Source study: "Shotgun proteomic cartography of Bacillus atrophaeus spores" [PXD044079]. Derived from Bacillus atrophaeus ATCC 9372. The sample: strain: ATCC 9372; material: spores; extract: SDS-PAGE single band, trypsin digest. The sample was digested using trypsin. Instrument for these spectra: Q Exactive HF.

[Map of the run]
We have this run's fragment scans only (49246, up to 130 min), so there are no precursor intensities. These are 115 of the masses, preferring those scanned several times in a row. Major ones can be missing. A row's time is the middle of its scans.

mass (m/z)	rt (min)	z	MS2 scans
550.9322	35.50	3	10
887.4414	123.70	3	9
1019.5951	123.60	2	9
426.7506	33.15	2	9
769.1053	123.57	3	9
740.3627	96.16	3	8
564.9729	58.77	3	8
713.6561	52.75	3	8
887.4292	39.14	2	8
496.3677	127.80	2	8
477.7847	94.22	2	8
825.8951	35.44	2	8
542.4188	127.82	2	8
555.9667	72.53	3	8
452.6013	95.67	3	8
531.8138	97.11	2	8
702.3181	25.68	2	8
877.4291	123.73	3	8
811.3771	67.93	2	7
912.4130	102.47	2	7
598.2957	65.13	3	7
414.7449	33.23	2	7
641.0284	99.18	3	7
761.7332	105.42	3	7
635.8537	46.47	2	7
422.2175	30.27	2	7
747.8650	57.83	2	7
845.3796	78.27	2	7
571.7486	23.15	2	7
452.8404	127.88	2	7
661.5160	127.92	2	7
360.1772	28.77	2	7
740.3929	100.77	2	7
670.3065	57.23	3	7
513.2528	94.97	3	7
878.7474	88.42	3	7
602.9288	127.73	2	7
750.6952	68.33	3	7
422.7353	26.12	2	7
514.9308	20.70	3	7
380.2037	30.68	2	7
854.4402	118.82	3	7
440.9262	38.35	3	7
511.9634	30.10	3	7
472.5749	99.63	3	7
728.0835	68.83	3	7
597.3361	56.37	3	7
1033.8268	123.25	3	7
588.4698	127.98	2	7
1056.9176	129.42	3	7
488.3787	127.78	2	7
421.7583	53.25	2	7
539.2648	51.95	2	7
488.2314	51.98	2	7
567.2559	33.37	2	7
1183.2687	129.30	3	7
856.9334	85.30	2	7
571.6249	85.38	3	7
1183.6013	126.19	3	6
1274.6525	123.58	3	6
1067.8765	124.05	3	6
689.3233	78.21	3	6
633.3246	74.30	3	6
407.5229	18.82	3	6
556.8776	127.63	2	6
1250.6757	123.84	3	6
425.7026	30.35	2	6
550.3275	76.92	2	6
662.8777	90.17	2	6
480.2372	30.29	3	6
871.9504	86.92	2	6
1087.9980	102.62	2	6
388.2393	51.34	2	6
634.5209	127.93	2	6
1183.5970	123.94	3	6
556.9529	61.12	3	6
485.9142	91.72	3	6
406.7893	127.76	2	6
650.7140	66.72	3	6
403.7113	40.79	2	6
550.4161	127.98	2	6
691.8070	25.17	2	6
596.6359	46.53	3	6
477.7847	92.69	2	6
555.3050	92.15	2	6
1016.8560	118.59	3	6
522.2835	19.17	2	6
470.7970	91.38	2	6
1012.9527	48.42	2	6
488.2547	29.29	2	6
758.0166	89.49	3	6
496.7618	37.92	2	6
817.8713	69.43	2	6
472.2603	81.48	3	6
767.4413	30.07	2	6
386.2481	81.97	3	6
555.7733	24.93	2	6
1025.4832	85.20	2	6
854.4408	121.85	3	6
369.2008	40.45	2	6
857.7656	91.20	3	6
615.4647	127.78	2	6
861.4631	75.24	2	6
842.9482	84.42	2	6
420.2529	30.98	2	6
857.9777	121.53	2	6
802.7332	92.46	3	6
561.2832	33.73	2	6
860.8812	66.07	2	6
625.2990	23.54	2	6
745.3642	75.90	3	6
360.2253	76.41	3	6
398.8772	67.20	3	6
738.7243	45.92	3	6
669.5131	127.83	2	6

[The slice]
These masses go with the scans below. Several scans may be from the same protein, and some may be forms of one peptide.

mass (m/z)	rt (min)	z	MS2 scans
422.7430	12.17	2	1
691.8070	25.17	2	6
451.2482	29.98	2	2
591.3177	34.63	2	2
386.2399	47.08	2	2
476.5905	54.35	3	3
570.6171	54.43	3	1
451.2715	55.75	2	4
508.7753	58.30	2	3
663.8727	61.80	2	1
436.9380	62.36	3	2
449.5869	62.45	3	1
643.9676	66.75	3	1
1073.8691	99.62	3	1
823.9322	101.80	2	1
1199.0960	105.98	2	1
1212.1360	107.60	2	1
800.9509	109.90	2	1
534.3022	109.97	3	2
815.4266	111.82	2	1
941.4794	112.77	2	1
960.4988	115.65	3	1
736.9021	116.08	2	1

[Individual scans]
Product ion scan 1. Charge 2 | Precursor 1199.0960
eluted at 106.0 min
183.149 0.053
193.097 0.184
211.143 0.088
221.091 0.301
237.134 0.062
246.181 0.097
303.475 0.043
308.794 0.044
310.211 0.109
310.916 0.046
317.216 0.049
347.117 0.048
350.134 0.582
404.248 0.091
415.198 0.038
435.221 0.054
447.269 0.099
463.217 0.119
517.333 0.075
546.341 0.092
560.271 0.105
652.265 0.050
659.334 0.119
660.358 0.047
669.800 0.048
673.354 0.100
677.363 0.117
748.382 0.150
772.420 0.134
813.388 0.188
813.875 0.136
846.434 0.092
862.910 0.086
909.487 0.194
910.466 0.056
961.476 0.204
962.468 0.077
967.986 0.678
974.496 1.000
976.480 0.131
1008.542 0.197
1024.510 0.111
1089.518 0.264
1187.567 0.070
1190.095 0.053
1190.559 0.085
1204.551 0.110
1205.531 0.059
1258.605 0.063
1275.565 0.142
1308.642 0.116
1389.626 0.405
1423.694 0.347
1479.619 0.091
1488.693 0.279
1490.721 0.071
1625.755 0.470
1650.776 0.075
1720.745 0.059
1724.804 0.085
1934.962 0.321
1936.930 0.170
Rank 1: GYEIPIVHVNADDPEAC(cam)LSAVK
Posterior probability: 99%
From: 2-oxoglutarate dehydrogenase E1 component (sucA, A0ABM5LXN8)
Fragment annotation: 183.149: int. IP-28, 193.097: a2, 211.143: int. IP, 221.091: b2, 237.134: int. VH, 246.181: y2, 310.211: int. PIV, 317.216: y3, 350.134: b3, 404.248: y4, 435.221: a4, 447.269: int. PIVH, 463.217: b4, 517.333: y5, 546.341: int. PIVHV, 560.271: b5, 673.354: b6, 677.363: y6, 772.420: b7, 813.388: y15(2+), 862.910: y16(2+), 909.487: b8, 967.986: y18(2+), 974.496: y9, 1008.542: b9, 1024.510: y19(2+), 1089.518: y10, 1190.095: precursor-18(2+), 1190.559: precursor-17(2+), 1204.551: y11, 1275.565: y12, 1308.642: b12, 1389.626: y13, 1423.694: b13, 1488.693: y14, 1625.755: y15, 1724.804: y16, 1934.962: y18

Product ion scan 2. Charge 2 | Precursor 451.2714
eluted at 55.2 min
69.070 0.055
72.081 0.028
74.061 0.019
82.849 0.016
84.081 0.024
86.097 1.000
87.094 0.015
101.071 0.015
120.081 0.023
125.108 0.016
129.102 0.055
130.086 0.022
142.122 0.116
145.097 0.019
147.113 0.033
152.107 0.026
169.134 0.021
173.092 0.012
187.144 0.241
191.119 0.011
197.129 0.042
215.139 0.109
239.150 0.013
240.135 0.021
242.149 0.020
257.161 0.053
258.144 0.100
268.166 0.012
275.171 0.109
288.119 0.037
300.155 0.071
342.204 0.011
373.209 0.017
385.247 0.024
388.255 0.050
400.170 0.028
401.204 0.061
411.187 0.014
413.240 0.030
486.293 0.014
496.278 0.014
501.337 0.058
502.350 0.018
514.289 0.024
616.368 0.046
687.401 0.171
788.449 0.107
Rank 1: ITADLIQK
Posterior probability: 99%
From: 2-oxoglutarate dehydrogenase E1 component (sucA, A0ABM5LXN8)
Fragment annotation: 74.061: immonium T, 84.081: immonium K-17, 86.097: immonium L/I, 101.071: immonium Q, 129.102: y1-18, 130.086: y1-17, 145.097: int. TA-28, 147.113: y1, 173.092: int. TA, 187.144: a2, 197.129: b2-18, 215.139: b2, 242.149: int. IQ, 257.161: y2-18, 258.144: y2-17, 268.166: b3-18, 275.171: y2, 288.119: int. TAD, 300.155: int. ADL, 342.204: int. DLI, 373.209: a4, 388.255: y3, 401.204: b4, 413.240: int. ADLI, 486.293: a5, 496.278: b5-18, 501.337: y4, 514.289: b5, 616.368: y5, 687.401: y6, 788.449: y7

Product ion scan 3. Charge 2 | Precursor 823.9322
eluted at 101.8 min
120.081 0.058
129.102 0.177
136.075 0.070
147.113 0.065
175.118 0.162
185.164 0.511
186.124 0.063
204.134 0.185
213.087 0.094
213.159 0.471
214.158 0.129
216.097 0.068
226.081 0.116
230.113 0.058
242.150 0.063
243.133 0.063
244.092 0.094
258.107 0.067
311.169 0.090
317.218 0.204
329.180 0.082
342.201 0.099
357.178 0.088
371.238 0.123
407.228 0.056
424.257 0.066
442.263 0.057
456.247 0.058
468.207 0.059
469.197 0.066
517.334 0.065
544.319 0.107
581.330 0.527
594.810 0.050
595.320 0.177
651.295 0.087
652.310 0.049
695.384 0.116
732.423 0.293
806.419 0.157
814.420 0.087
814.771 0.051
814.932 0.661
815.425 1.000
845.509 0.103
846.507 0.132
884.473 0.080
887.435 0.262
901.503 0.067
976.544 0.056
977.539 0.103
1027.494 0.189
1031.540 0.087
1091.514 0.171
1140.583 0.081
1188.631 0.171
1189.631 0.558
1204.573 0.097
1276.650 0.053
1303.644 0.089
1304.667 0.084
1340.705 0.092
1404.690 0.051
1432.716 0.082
Rank 1: QISIIGM(ox)PMDLGQAR via the M+1 peak
Posterior probability: 60%
Other possibilities: something else, probability 40%
From: Arginase (BATR1942_18215, A0ABM5M2T5), if the peptide is right
Fragment annotation: 175.118: y1, 242.150: b2, 311.169: b3-18, 329.180: b3, 424.257: b4-18, 442.263: b4, 544.319: y5, 814.420: precursor-18(2+), 887.435: y8, 1027.494: y10-64, 1140.583: y11-64, 1204.573: y11, 1404.690: y13

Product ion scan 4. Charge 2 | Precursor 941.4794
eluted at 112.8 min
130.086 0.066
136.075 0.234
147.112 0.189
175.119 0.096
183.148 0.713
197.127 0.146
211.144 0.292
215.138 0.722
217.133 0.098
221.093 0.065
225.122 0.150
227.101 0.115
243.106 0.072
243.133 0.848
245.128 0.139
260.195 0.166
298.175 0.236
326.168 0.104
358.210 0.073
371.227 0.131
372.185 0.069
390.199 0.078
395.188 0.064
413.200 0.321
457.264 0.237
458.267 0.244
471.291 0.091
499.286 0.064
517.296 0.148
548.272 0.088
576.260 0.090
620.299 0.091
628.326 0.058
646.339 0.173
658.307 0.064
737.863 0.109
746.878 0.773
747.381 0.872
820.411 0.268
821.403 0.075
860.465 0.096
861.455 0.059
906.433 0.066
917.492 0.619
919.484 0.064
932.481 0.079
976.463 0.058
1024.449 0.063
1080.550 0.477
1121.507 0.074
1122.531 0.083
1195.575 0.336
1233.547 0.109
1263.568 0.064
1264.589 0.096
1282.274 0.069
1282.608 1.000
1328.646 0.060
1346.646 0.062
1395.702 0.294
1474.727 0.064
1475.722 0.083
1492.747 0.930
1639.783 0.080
Rank 1: ELFPLSDYGLTEQEIK
Posterior probability: 99%
From: 2-oxoglutarate dehydrogenase E1 component (sucA, A0ABM5LXN8)
Fragment annotation: 130.086: y1-17, 136.075: immonium Y, 147.112: y1, 183.148: int. PL-28, 211.144: int. PL, 215.138: a2, 217.133: int. FP-28, 221.093: int. YG, 225.122: b2-18, 243.133: b2, 245.128: int. FP, 260.195: y2, 298.175: int. PLS, 358.210: int. LFP, 371.227: y3-18, 372.185: b3-18, 390.199: b3, 413.200: int. PLSD, 471.291: int. LFPL, 499.286: y4-18, 517.296: y4, 576.260: int. PLSDY, 628.326: y5-18, 646.339: y5, 737.863: y13-18(2+), 746.878: y13(2+), 747.381: y6, 820.411: y14(2+), 860.465: y7, 917.492: y8, 1080.550: y9, 1195.575: y10, 1264.589: y11-18, 1282.608: y11, 1395.702: y12, 1474.727: y13-18, 1475.722: y13-18 M+1, 1492.747: y13

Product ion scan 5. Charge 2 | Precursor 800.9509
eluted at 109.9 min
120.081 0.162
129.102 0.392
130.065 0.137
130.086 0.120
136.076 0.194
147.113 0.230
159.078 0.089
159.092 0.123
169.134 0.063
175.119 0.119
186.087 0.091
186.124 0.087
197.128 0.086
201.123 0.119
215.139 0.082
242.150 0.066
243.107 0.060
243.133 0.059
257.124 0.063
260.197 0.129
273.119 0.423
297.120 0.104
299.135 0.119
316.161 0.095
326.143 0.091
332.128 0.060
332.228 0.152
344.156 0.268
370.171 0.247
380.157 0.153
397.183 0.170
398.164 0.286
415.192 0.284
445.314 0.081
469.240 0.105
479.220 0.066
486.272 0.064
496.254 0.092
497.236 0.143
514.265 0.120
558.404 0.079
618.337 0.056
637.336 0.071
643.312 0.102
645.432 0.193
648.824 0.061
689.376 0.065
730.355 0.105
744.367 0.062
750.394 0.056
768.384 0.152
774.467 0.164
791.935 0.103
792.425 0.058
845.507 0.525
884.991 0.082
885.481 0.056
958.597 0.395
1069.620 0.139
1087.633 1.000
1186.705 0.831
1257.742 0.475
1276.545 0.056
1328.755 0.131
Rank 1: TGNAAVELAESLLGKK
Posterior probability: 99%
From: Arginase (BATR1942_18215, A0ABM5M2T5)
Fragment annotation: 129.102: y1-18, 130.086: y1-17, 147.113: y1, 159.078: b2, 186.087: int. NA, 186.124: int. GK, 201.123: int. SL, 215.139: int. EL-28, 242.150: int. AAV, 243.107: int. GNA, 243.133: int. EL, 257.124: int. NAA, 273.119: b3, 316.161: a4, 326.143: b4-18, 332.228: y3, 344.156: b4, 397.183: b5-18, 398.164: b5-17, 415.192: b5, 445.314: y4, 496.254: b6-18, 497.236: b6-17, 514.265: b6, 558.404: y5, 643.312: b7, 645.432: y6, 774.467: y7, 791.935: precursor-18(2+), 792.425: precursor-17(2+), 845.507: y8, 958.597: y9, 1069.620: y10-18, 1087.633: y10, 1186.705: y11, 1257.742: y12

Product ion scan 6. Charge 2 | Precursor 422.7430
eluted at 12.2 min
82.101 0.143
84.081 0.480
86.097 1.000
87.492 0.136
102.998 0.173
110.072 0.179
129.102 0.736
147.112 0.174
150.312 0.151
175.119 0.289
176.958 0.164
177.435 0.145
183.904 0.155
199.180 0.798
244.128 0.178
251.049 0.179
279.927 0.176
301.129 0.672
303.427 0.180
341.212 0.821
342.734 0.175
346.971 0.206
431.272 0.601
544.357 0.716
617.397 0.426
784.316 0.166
Rank 1: YHLGAKR
Posterior probability: 98%
From: 2-oxoglutarate dehydrogenase E1 component (sucA, A0ABM5LXN8)
Fragment annotation: 84.081: immonium K-17, 86.097: immonium L/I, 110.072: immonium H, 175.119: y1, 301.129: b2, 341.212: y6(2+), 431.272: y4, 544.357: y5

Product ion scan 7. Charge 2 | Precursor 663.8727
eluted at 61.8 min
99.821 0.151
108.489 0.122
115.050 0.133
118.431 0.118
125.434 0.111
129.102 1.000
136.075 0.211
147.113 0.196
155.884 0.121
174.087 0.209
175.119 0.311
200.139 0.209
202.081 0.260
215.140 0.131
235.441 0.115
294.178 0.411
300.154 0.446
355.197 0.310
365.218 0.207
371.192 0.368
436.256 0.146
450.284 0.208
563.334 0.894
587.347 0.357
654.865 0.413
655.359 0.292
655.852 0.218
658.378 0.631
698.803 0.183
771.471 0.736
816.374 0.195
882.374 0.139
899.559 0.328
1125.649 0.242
Rank 1: NSPEKLAAVLER
Posterior probability: 99%
From: 2-oxoglutarate dehydrogenase E1 component (sucA, A0ABM5LXN8)
Fragment annotation: 174.087: a2, 175.119: y1, 202.081: b2, 355.197: int. PEK, 450.284: y8(2+), 563.334: y10(2+), 587.347: y5, 654.865: precursor-18(2+), 655.359: precursor-17(2+), 658.378: y6, 771.471: y7, 899.559: y8, 1125.649: y10

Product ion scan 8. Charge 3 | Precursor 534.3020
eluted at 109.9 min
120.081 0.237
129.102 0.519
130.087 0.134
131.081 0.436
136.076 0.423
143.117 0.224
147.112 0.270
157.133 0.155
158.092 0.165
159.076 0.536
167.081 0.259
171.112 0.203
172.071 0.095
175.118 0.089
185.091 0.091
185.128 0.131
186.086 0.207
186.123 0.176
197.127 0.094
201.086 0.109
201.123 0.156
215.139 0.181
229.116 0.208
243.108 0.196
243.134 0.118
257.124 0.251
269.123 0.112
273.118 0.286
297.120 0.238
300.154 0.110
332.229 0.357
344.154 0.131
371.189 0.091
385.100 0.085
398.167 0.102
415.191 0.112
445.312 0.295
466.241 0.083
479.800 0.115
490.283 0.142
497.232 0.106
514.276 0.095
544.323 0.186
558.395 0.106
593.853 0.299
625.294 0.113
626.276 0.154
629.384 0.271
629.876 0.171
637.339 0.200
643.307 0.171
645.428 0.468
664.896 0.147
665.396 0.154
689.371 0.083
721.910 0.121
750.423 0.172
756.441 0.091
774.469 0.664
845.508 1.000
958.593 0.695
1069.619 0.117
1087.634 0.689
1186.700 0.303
Same neutral mass as scan 5, at another charge and at about the same time. Recurring here: that scan's y4, y5, y6, y7, y8, y9, y10 and y11.
Rank 1: TGNAAVELAESLLGKK
Posterior probability: 99%
From: Arginase (BATR1942_18215, A0ABM5M2T5)
Fragment annotation: 129.102: y1-18, 130.087: y1-17, 131.081: a2, 143.117: int. AV-28, 147.112: y1, 157.133: int. LA-28, 158.092: int. NA-28, 159.076: b2, 171.112: int. AV, 172.071: int. GN, 185.128: int. LA, 186.086: int. NA, 186.123: int. GK, 201.086: int. AE, 201.123: int. SL, 215.139: int. EL-28, 229.116: int. VE, 243.108: int. GNA, 243.134: int. EL, 257.124: int. NAA, 273.118: b3, 300.154: int. AVE, 332.229: y3, 344.154: b4, 371.189: int. AAVE, 398.167: b5-17, 415.191: b5, 445.312: y4, 479.800: y9(2+), 497.232: b6-17, 544.323: y10(2+), 558.395: y5, 593.853: y11(2+), 625.294: b7-18, 626.276: b7-17, 643.307: b7, 645.428: y6, 664.896: y13(2+), 665.396: y13(2+) M+1, 721.910: y14(2+), 750.423: y15(2+), 774.469: y7, 845.508: y8, 958.593: y9, 1069.619: y10-18, 1087.634: y10, 1186.700: y11

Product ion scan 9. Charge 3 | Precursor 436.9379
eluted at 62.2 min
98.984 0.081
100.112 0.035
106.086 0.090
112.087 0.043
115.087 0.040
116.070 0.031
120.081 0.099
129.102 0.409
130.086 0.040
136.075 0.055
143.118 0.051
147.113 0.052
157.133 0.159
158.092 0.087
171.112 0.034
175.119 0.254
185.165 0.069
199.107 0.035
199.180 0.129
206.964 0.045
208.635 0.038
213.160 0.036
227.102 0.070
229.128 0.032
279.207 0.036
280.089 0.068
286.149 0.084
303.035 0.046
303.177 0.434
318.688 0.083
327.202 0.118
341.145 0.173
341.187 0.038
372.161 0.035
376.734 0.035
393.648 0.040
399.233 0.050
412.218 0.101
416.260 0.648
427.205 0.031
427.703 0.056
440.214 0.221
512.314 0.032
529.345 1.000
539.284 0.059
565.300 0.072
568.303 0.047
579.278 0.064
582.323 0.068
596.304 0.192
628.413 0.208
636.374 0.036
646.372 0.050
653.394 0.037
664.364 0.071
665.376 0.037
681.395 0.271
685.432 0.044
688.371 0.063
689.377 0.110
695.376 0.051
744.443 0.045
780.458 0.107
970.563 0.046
Rank 1: IKPENVVIIGAR
Posterior probability: 98%
From: Arginase (BATR1942_18215, A0ABM5M2T5)
Fragment annotation: 112.087: immonium R-17, 143.118: int. IG-28, 158.092: y1-17, 171.112: int. IG, 175.119: y1, 185.165: int. VI-28, 199.107: int. PE-28, 208.635: y4(2+), 213.160: int. VI, 227.102: int. PE, 229.128: y2-17, 286.149: y3-17, 303.177: y3, 341.145: int. PEN, 399.233: y4-17, 416.260: y4, 440.214: int. PENV, 512.314: y5-17, 529.345: y5, 539.284: int. PENVV, 565.300: b5-17, 582.323: b5, 628.413: y6, 653.394: a6, 664.364: b6-17, 681.395: b6, 780.458: b7, 970.563: y9

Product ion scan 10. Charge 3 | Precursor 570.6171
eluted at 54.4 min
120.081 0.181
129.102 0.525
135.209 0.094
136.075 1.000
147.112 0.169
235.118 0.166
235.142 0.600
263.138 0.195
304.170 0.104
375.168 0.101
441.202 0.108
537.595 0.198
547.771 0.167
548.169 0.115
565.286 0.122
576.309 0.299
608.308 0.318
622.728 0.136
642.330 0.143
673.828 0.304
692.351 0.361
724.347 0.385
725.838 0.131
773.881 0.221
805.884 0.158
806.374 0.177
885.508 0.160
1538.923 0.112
Rank 1: VYTMHEIDRLGM(ox)TK
Posterior probability: 90%
From: Arginase (BATR1942_18215, A0ABM5M2T5)
Fragment annotation: 129.102: y1-18, 136.075: immonium Y, 147.112: y1, 235.142: a2, 263.138: b2, 537.595: y13(3+), 576.309: y10-64(2+), 608.308: y10(2+), 673.828: y11(2+), 692.351: y12-64(2+), 724.347: y12(2+), 773.881: y13-64(2+), 805.884: y13(2+), 885.508: y8-64

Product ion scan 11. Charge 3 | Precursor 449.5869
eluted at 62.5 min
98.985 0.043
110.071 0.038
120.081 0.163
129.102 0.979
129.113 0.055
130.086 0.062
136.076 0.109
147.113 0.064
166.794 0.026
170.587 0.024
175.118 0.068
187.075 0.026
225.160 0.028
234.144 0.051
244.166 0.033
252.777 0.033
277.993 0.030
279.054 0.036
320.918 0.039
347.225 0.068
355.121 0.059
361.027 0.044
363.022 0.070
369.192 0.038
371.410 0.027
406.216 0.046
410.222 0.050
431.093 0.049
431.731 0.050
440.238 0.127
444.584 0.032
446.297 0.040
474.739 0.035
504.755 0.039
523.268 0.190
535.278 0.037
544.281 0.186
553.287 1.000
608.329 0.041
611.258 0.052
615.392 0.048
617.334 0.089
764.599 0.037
Rank 1: unknown

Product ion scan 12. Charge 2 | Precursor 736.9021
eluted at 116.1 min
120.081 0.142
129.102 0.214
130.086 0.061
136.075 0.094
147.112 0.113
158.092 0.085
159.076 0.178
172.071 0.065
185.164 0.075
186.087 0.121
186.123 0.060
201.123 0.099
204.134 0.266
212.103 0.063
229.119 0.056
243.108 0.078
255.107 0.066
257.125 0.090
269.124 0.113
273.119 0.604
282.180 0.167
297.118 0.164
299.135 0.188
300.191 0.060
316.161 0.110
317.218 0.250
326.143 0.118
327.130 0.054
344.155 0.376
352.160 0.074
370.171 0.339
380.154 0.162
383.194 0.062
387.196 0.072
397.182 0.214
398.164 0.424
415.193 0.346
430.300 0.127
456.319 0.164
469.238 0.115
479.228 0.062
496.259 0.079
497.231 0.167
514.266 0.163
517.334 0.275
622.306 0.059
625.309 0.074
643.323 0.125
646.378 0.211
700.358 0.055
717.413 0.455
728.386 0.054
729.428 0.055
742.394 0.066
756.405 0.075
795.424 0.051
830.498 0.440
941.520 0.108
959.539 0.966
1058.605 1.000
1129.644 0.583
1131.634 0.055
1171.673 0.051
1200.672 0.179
Relative to scan 8, the neutral mass is about 128.09 Da lighter. Shared peaks include that scan's b2, b3, b4, b5 and y1. Moved by the same mass: that scan's y3 to 204.134 (y2 here), y4 to 317.218 (y3 here), y5 to 430.300 (y4 here), y6 to 517.334 (y5 here), y7 to 646.378 (y6 here).
Rank 1: TGNAAVELAESLLGK
Posterior probability: 99%
From: Arginase (BATR1942_18215, A0ABM5M2T5)
Fragment annotation: 129.102: y1-18, 130.086: y1-17, 147.112: y1, 158.092: int. NA-28, 159.076: b2, 172.071: int. GN, 186.087: int. NA, 186.123: y2-18, 201.123: int. SL, 204.134: y2, 229.119: int. VE, 243.108: int. GNA, 255.107: b3-18, 257.125: int. NAA, 273.119: b3, 300.191: y3-17, 316.161: a4, 317.218: y3, 326.143: b4-18, 327.130: b4-17, 344.155: b4, 387.196: a5, 397.182: b5-18, 398.164: b5-17, 415.193: b5, 430.300: y4, 497.231: b6-17, 514.266: b6, 517.334: y5, 646.378: y6, 717.413: y7, 728.386: precursor-17(2+), 830.498: y8, 941.520: y9-18, 959.539: y9, 1058.605: y10, 1129.644: y11, 1200.672: y12

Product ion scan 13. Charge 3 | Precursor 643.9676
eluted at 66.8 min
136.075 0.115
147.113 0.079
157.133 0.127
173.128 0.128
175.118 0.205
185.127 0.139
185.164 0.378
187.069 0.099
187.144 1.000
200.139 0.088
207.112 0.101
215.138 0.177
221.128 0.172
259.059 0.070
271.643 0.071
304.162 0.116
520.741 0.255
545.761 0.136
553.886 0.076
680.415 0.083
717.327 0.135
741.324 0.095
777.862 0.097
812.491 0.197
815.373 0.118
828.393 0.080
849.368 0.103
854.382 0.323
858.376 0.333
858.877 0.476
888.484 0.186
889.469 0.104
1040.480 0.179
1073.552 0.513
Rank 1: TISFEFDHVHHFEER
Posterior probability: 99%
From: 2-oxoglutarate dehydrogenase E1 component (sucA, A0ABM5LXN8)
Fragment annotation: 175.118: y1, 187.144: a2, 215.138: b2, 304.162: y2, 545.761: y8(2+), 717.327: y5, 741.324: y11(2+), 849.368: y13-18(2+), 854.382: y6, 858.376: y13(2+), 858.877: y13(2+) M+1

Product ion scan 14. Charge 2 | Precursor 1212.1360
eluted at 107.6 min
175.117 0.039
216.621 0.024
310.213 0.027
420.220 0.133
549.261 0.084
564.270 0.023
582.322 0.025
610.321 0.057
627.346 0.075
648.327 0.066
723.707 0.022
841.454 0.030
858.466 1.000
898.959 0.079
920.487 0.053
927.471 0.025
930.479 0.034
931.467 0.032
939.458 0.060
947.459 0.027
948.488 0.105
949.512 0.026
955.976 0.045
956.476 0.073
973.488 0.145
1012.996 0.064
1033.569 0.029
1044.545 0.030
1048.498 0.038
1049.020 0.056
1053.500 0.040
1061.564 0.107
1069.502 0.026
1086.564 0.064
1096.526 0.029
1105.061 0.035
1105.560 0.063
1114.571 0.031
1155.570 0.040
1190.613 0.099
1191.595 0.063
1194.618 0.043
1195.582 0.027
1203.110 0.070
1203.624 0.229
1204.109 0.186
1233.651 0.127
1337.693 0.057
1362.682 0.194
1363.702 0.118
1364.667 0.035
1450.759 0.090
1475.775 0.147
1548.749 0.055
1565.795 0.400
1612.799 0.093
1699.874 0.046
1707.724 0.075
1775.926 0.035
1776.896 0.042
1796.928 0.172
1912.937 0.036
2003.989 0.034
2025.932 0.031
Rank 1: ITLANNPSHLEFIDPIVEGSTR
Posterior probability: 99%
From: 2-oxoglutarate dehydrogenase E1 component (sucA, A0ABM5LXN8)
Fragment annotation: 175.117: y1, 310.213: b3-18, 420.220: y4, 549.261: y5, 610.321: b6-17, 627.346: b6, 648.327: y6, 841.454: y8-17, 858.466: y8, 898.959: y16(2+), 920.487: a9, 930.479: b9-18, 931.467: b9-17, 947.459: y17-17(2+), 948.488: b9, 955.976: y17(2+), 956.476: y9-17, 973.488: y9, 1012.996: y18(2+), 1033.569: a10, 1044.545: b10-17, 1061.564: b10, 1086.564: y10, 1105.061: y20(2+), 1105.560: y20(2+) M+1, 1155.570: y21(2+), 1190.613: b11, 1203.110: precursor-18(2+), 1203.624: precursor-17(2+), 1233.651: y11, 1337.693: b12, 1362.682: y12, 1450.759: b13, 1475.775: y13, 1548.749: b14-17, 1565.795: b14, 1699.874: y15, 1775.926: b16, 1796.928: y16

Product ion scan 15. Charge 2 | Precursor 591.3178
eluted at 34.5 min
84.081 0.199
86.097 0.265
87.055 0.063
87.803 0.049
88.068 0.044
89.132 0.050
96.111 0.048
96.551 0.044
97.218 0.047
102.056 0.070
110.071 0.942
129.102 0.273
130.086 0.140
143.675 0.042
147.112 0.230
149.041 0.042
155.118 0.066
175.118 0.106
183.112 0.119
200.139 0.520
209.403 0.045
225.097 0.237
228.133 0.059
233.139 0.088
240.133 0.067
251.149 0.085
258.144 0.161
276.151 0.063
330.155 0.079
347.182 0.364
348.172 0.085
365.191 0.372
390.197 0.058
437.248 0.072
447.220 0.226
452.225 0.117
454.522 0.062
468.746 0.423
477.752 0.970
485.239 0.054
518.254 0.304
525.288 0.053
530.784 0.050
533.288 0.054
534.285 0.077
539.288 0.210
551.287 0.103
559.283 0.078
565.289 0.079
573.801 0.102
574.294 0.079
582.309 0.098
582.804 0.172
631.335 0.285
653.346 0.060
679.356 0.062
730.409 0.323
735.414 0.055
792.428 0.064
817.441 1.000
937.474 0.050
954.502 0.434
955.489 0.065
Rank 1: NLHSVLAGNEK
Posterior probability: 99%
From: Arginase (BATR1942_18215, A0ABM5M2T5)
Fragment annotation: 84.081: immonium K-17, 86.097: immonium L/I, 87.055: a1, 102.056: immonium E, 110.071: immonium H, 129.102: y1-18, 130.086: y1-17, 147.112: y1, 200.139: a2, 225.097: int. HS, 228.133: b2, 251.149: int. LH, 258.144: y2-18, 276.151: y2, 347.182: b3-18, 348.172: b3-17, 365.191: b3, 390.197: y3, 437.248: int. LHSV, 447.220: y4, 452.225: b4, 468.746: y9-18(2+), 477.752: y9(2+), 518.254: y5, 525.288: y10-18(2+), 533.288: b5-18, 551.287: b5, 582.309: precursor-18(2+), 582.804: precursor-17(2+), 631.335: y6, 730.409: y7, 735.414: b7, 792.428: b8, 817.441: y8, 937.474: y9-17, 954.502: y9

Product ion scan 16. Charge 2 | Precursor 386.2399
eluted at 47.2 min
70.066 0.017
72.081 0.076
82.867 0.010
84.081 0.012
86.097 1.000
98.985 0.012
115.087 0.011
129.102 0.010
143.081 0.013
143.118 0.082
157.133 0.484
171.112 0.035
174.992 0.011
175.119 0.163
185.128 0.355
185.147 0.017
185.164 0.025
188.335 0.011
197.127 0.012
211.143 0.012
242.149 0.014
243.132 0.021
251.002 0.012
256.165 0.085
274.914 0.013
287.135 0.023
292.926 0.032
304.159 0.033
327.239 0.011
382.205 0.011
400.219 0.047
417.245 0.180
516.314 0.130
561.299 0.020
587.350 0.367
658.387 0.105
Compared with scan 7, this peptide measures about 555.27 Da lighter. Shared peaks include scan 7's y1, y5 and y6.
Rank 1: LAAVLER
Posterior probability: 99%
From: 2-oxoglutarate dehydrogenase E1 component (sucA, A0ABM5LXN8)
Fragment annotation: 72.081: immonium V, 86.097: immonium L/I, 115.087: int. AA-28, 143.081: int. AA, 143.118: int. AV-28, 157.133: a2, 171.112: int. AV, 175.119: y1, 185.128: b2, 242.149: int. AAV, 243.132: int. LE, 256.165: b3, 287.135: y2-17, 304.159: y2, 400.219: y3-17, 417.245: y3, 516.314: y4, 587.350: y5, 658.387: y6

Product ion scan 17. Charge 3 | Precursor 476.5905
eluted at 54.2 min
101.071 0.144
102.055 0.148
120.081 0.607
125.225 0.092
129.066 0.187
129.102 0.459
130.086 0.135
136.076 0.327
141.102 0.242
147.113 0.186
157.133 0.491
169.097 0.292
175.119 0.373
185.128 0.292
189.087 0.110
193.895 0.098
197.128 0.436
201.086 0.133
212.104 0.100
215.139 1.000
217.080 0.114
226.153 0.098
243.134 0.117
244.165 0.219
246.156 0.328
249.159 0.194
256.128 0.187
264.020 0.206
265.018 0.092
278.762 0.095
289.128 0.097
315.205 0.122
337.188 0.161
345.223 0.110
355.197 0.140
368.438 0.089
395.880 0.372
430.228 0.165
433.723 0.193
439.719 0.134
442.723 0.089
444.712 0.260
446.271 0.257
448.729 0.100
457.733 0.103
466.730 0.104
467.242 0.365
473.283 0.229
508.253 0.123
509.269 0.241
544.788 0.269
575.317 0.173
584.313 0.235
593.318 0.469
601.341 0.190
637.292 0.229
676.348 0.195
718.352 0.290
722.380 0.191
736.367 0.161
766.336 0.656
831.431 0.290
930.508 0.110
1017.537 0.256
Rank 1: EIPASVIC(cam)KDAPK
Posterior probability: 99%
From: 2-oxoglutarate dehydrogenase E1 component (sucA, A0ABM5LXN8)
Fragment annotation: 102.055: a1, 129.102: y1-18, 130.086: y1-17, 147.113: y1, 215.139: a2, 226.153: y2-18, 243.134: b2, 244.165: y2, 256.128: int. PAS, 315.205: y3, 355.197: int. PASV, 395.880: y11(3+), 430.228: y4, 509.269: y9(2+), 544.788: y10(2+), 584.313: y11-18(2+), 593.318: y11(2+), 718.352: y6, 831.431: y7, 930.508: y8, 1017.537: y9

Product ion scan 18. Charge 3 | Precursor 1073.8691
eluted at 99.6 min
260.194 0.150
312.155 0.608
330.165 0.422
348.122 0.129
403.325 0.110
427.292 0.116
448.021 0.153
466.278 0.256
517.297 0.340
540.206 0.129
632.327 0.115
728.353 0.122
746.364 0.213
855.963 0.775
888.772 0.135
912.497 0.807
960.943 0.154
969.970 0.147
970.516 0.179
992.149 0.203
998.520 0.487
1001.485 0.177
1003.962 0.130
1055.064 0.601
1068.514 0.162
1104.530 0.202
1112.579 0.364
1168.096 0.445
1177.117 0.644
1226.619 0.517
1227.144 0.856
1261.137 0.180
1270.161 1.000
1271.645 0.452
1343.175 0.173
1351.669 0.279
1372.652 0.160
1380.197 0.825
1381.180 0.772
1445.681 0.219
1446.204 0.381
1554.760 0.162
Rank 1: LSEMGYSVEDLGDIPINRENIKNDQELK
Posterior probability: 99%
From: Arginase (BATR1942_18215, A0ABM5M2T5)
Fragment annotation: 260.194: y2, 312.155: b3-18, 330.165: b3, 348.122: int. SEM, 517.297: y4, 632.327: y5, 728.353: y6-18, 746.364: y6, 855.963: y14(2+), 912.497: y15(2+), 970.516: y8-17, 998.520: y17(2+), 1055.064: y18(2+), 1112.579: y19(2+), 1168.096: y20-18(2+), 1177.117: y20(2+), 1226.619: y21(2+), 1261.137: y22-18(2+), 1270.161: y22(2+), 1343.175: y23-17(2+), 1351.669: y23(2+), 1380.197: y24(2+)

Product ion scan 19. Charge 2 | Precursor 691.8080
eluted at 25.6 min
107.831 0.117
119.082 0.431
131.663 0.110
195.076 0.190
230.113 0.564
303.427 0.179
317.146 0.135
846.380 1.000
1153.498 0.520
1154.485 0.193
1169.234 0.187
Rank 1: TQSGYPEQDETK
Posterior probability: 90%
From: 2-oxoglutarate dehydrogenase E1 component (sucA, A0ABM5LXN8)
Fragment annotation: 230.113: b2, 317.146: b3, 846.380: y7, 1153.498: y10

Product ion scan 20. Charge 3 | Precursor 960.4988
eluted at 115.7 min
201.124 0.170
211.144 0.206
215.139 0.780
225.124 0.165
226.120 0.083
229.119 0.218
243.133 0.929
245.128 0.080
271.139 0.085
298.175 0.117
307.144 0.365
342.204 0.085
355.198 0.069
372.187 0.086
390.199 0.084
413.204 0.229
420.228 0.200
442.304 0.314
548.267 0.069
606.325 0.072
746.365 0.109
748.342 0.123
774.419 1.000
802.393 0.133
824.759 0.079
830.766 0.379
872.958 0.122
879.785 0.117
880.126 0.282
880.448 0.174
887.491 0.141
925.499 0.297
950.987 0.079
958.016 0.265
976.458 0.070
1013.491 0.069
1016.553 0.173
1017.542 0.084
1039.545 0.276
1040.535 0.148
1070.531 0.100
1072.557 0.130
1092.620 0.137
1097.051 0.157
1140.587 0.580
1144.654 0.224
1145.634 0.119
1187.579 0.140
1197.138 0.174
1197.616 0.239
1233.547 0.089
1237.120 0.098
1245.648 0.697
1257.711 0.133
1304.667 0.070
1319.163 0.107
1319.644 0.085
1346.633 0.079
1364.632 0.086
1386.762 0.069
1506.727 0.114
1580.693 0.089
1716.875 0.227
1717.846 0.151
Compared with scan 4, the neutral mass is about 997.53 Da heavier. The peaks in common include that scan's b2 and b3. Moved by the same mass, divided by the ion's charge: that scan's y1 to 1144.654 (y10 here), y2 to 1257.711 (y11 here), y13(2+) to 1245.648 (y22(2+) here), y14(2+) to 1319.163 (y23(2+) here).
Rank 1: ELFPLSDYGLTEQEIKEIPASVIC(cam)K
Posterior probability: 99%
From: 2-oxoglutarate dehydrogenase E1 component (sucA, A0ABM5LXN8)
Fragment annotation: 201.124: int. LS, 211.144: int. PL, 215.139: a2, 225.124: b2-18, 243.133: b2, 245.128: int. FP, 298.175: int. PLS, 307.144: y2, 355.198: int. PASV, 372.187: b3-18, 390.199: b3, 413.204: int. PLSD, 420.228: y3, 606.325: y5, 774.419: y7, 802.393: b7, 830.766: y22(3+), 872.958: y15(2+), 879.785: y23(3+), 880.126: y23(3+) M+1, 887.491: y8, 958.016: y17(2+), 1016.553: y9, 1039.545: y18(2+), 1097.051: y19(2+), 1140.587: y20(2+), 1144.654: y10, 1197.138: y21(2+), 1237.120: y22-17(2+), 1245.648: y22(2+), 1257.711: y11, 1319.163: y23(2+), 1386.762: y12, 1717.846: b15-18

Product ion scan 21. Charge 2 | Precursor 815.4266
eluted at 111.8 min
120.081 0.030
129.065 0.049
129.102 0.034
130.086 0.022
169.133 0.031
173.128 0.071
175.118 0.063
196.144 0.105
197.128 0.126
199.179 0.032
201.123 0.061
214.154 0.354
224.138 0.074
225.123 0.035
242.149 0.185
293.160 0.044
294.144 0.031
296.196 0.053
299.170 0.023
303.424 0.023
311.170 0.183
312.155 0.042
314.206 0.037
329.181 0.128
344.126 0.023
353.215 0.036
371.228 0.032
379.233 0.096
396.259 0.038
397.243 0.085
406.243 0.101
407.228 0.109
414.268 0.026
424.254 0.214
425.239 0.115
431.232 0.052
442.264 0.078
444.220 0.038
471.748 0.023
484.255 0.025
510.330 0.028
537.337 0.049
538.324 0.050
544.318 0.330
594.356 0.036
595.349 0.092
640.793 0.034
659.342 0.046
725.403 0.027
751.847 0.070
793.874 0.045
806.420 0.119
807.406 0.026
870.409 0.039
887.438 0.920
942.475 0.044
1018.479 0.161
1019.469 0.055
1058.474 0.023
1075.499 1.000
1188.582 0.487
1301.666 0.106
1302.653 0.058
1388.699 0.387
Rank 1: QISIIGMPMDLGQAR
Posterior probability: 99%
From: Arginase (BATR1942_18215, A0ABM5M2T5)
Fragment annotation: 173.128: int. IS-28, 175.118: y1, 201.123: int. IS, 214.154: a2, 224.138: b2-18, 225.123: b2-17, 242.149: b2, 296.196: int. ISI-18, 299.170: int. LGQ, 311.170: b3-18, 312.155: b3-17, 314.206: int. ISI, 329.181: b3, 344.126: int. PMD, 371.228: int. SIIG, 414.268: a4, 424.254: b4-18, 425.239: b4-17, 431.232: y4, 442.264: b4, 444.220: y8(2+), 537.337: b5-18, 538.324: b5-17, 544.318: y5, 594.356: b6-18, 659.342: y6, 725.403: b7-18, 806.420: precursor-18(2+), 870.409: y8-17, 887.438: y8, 1018.479: y9, 1058.474: y10-17, 1075.499: y10, 1188.582: y11, 1301.666: y12, 1388.699: y13

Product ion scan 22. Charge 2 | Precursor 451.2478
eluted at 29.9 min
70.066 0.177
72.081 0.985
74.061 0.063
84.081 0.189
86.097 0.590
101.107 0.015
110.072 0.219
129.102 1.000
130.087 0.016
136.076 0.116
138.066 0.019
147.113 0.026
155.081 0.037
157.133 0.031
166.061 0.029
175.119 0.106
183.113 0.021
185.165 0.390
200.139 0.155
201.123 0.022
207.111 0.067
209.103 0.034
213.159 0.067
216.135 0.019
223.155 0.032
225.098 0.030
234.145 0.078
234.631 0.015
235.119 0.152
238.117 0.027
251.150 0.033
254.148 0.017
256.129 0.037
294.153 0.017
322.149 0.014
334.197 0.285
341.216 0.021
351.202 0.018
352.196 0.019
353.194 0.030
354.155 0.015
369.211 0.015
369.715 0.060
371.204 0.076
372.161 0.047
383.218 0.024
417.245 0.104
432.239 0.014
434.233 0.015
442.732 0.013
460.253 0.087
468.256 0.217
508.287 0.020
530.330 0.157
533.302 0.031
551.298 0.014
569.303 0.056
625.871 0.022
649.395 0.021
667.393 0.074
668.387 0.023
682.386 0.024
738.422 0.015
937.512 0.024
Rank 1: YAHLIER
Posterior probability: 99%
From: Arginase (BATR1942_18215, A0ABM5M2T5)
Fragment annotation: 86.097: immonium L/I, 110.072: immonium H, 136.076: immonium Y, 175.119: y1, 207.111: a2, 334.197: y5(2+), 354.155: b3-18, 369.715: y6(2+), 372.161: b3, 417.245: y3, 442.732: precursor-17(2+), 530.330: y4, 667.393: y5, 738.422: y6

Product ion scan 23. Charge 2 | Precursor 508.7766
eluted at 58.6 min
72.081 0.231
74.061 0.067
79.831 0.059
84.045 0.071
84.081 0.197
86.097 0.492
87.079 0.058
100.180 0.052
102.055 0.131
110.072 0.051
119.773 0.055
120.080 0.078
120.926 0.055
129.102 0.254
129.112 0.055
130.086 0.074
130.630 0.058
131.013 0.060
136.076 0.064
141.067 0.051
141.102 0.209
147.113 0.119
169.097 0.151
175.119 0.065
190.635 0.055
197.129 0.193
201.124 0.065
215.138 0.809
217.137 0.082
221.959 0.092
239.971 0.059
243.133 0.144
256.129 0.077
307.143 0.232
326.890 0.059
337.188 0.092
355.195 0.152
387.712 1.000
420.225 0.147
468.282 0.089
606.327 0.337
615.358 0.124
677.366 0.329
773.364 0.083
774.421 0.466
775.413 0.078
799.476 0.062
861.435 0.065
Against scan 17, the neutral mass is about 411.21 Da lighter. Shared peaks include scan 17's b2 and y1. Shifted by that mass, divided by the ion's charge: that scan's y6 to 307.143 (y2 here), y7 to 420.225 (y3 here), y9 to 606.327 (y5 here), y11(2+) to 387.712 (y7(2+) here).
Rank 1: EIPASVIC(cam)K
Posterior probability: 99%
From: 2-oxoglutarate dehydrogenase E1 component (sucA, A0ABM5LXN8)
Fragment annotation: 72.081: immonium V, 84.045: immonium E-18, 84.081: immonium K-17, 86.097: immonium L/I, 102.055: a1, 129.102: y1-18, 130.086: y1-17, 141.102: int. PA-28, 147.113: y1, 169.097: int. PA, 215.138: a2, 243.133: b2, 256.129: int. PAS, 307.143: y2, 355.195: int. PASV, 387.712: y7(2+), 420.225: y3, 468.282: int. PASVI, 606.327: y5, 677.366: y6, 774.421: y7

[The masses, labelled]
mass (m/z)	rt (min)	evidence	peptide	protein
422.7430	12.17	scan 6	YHLGAKR	sucA
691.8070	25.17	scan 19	TQSGYPEQDETK	sucA
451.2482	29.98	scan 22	YAHLIER	Arginase (A0ABM5M2T5)
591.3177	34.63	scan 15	NLHSVLAGNEK	Arginase (A0ABM5M2T5)
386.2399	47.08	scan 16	LAAVLER	sucA
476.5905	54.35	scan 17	EIPASVIC(cam)KDAPK	sucA
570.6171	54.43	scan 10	VYTMHEIDRLGM(ox)TK	Arginase (A0ABM5M2T5)
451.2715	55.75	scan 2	ITADLIQK	sucA
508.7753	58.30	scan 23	EIPASVIC(cam)K	sucA
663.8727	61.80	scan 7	NSPEKLAAVLER	sucA
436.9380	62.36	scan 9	IKPENVVIIGAR	Arginase (A0ABM5M2T5)
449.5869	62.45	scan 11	unassigned	-
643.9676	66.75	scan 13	TISFEFDHVHHFEER	sucA
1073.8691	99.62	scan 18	LSEMGYSVEDLGDIPINRENIKNDQELK	Arginase (A0ABM5M2T5)
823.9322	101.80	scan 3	QISIIGM(ox)PMDLGQAR via the M+1 peak (uncertain)	Arginase (A0ABM5M2T5), if the peptide is right
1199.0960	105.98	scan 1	GYEIPIVHVNADDPEAC(cam)LSAVK	sucA
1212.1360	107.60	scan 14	ITLANNPSHLEFIDPIVEGSTR	sucA
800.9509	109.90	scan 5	TGNAAVELAESLLGKK	Arginase (A0ABM5M2T5)
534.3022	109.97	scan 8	TGNAAVELAESLLGKK	Arginase (A0ABM5M2T5)
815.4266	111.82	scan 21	QISIIGMPMDLGQAR	Arginase (A0ABM5M2T5)
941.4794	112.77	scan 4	ELFPLSDYGLTEQEIK	sucA
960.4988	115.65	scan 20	ELFPLSDYGLTEQEIKEIPASVIC(cam)K	sucA
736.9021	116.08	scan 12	TGNAAVELAESLLGK	Arginase (A0ABM5M2T5)

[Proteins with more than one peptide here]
- Scans 1, 2, 4, 6, 7, 13, 14, 16, 17, 19, 20 and 23: 12 peptides of 2-oxoglutarate dehydrogenase E1 component (sucA, A0ABM5LXN8). These scans cover residues 67-74, 106-134, 153-167, 183-194, 297-303, 315-336, 343-354 and 419-440 of its 944 residues.
- Scans 5, 8, 9, 10, 12, 15, 18, 21 and 22: 8 peptides of Arginase (BATR1942_18215, A0ABM5M2T5). These scans cover residues 4-18, 30-75, 162-173, 190-203 and 279-294 of its 296 residues. Scan 3 may belong here too.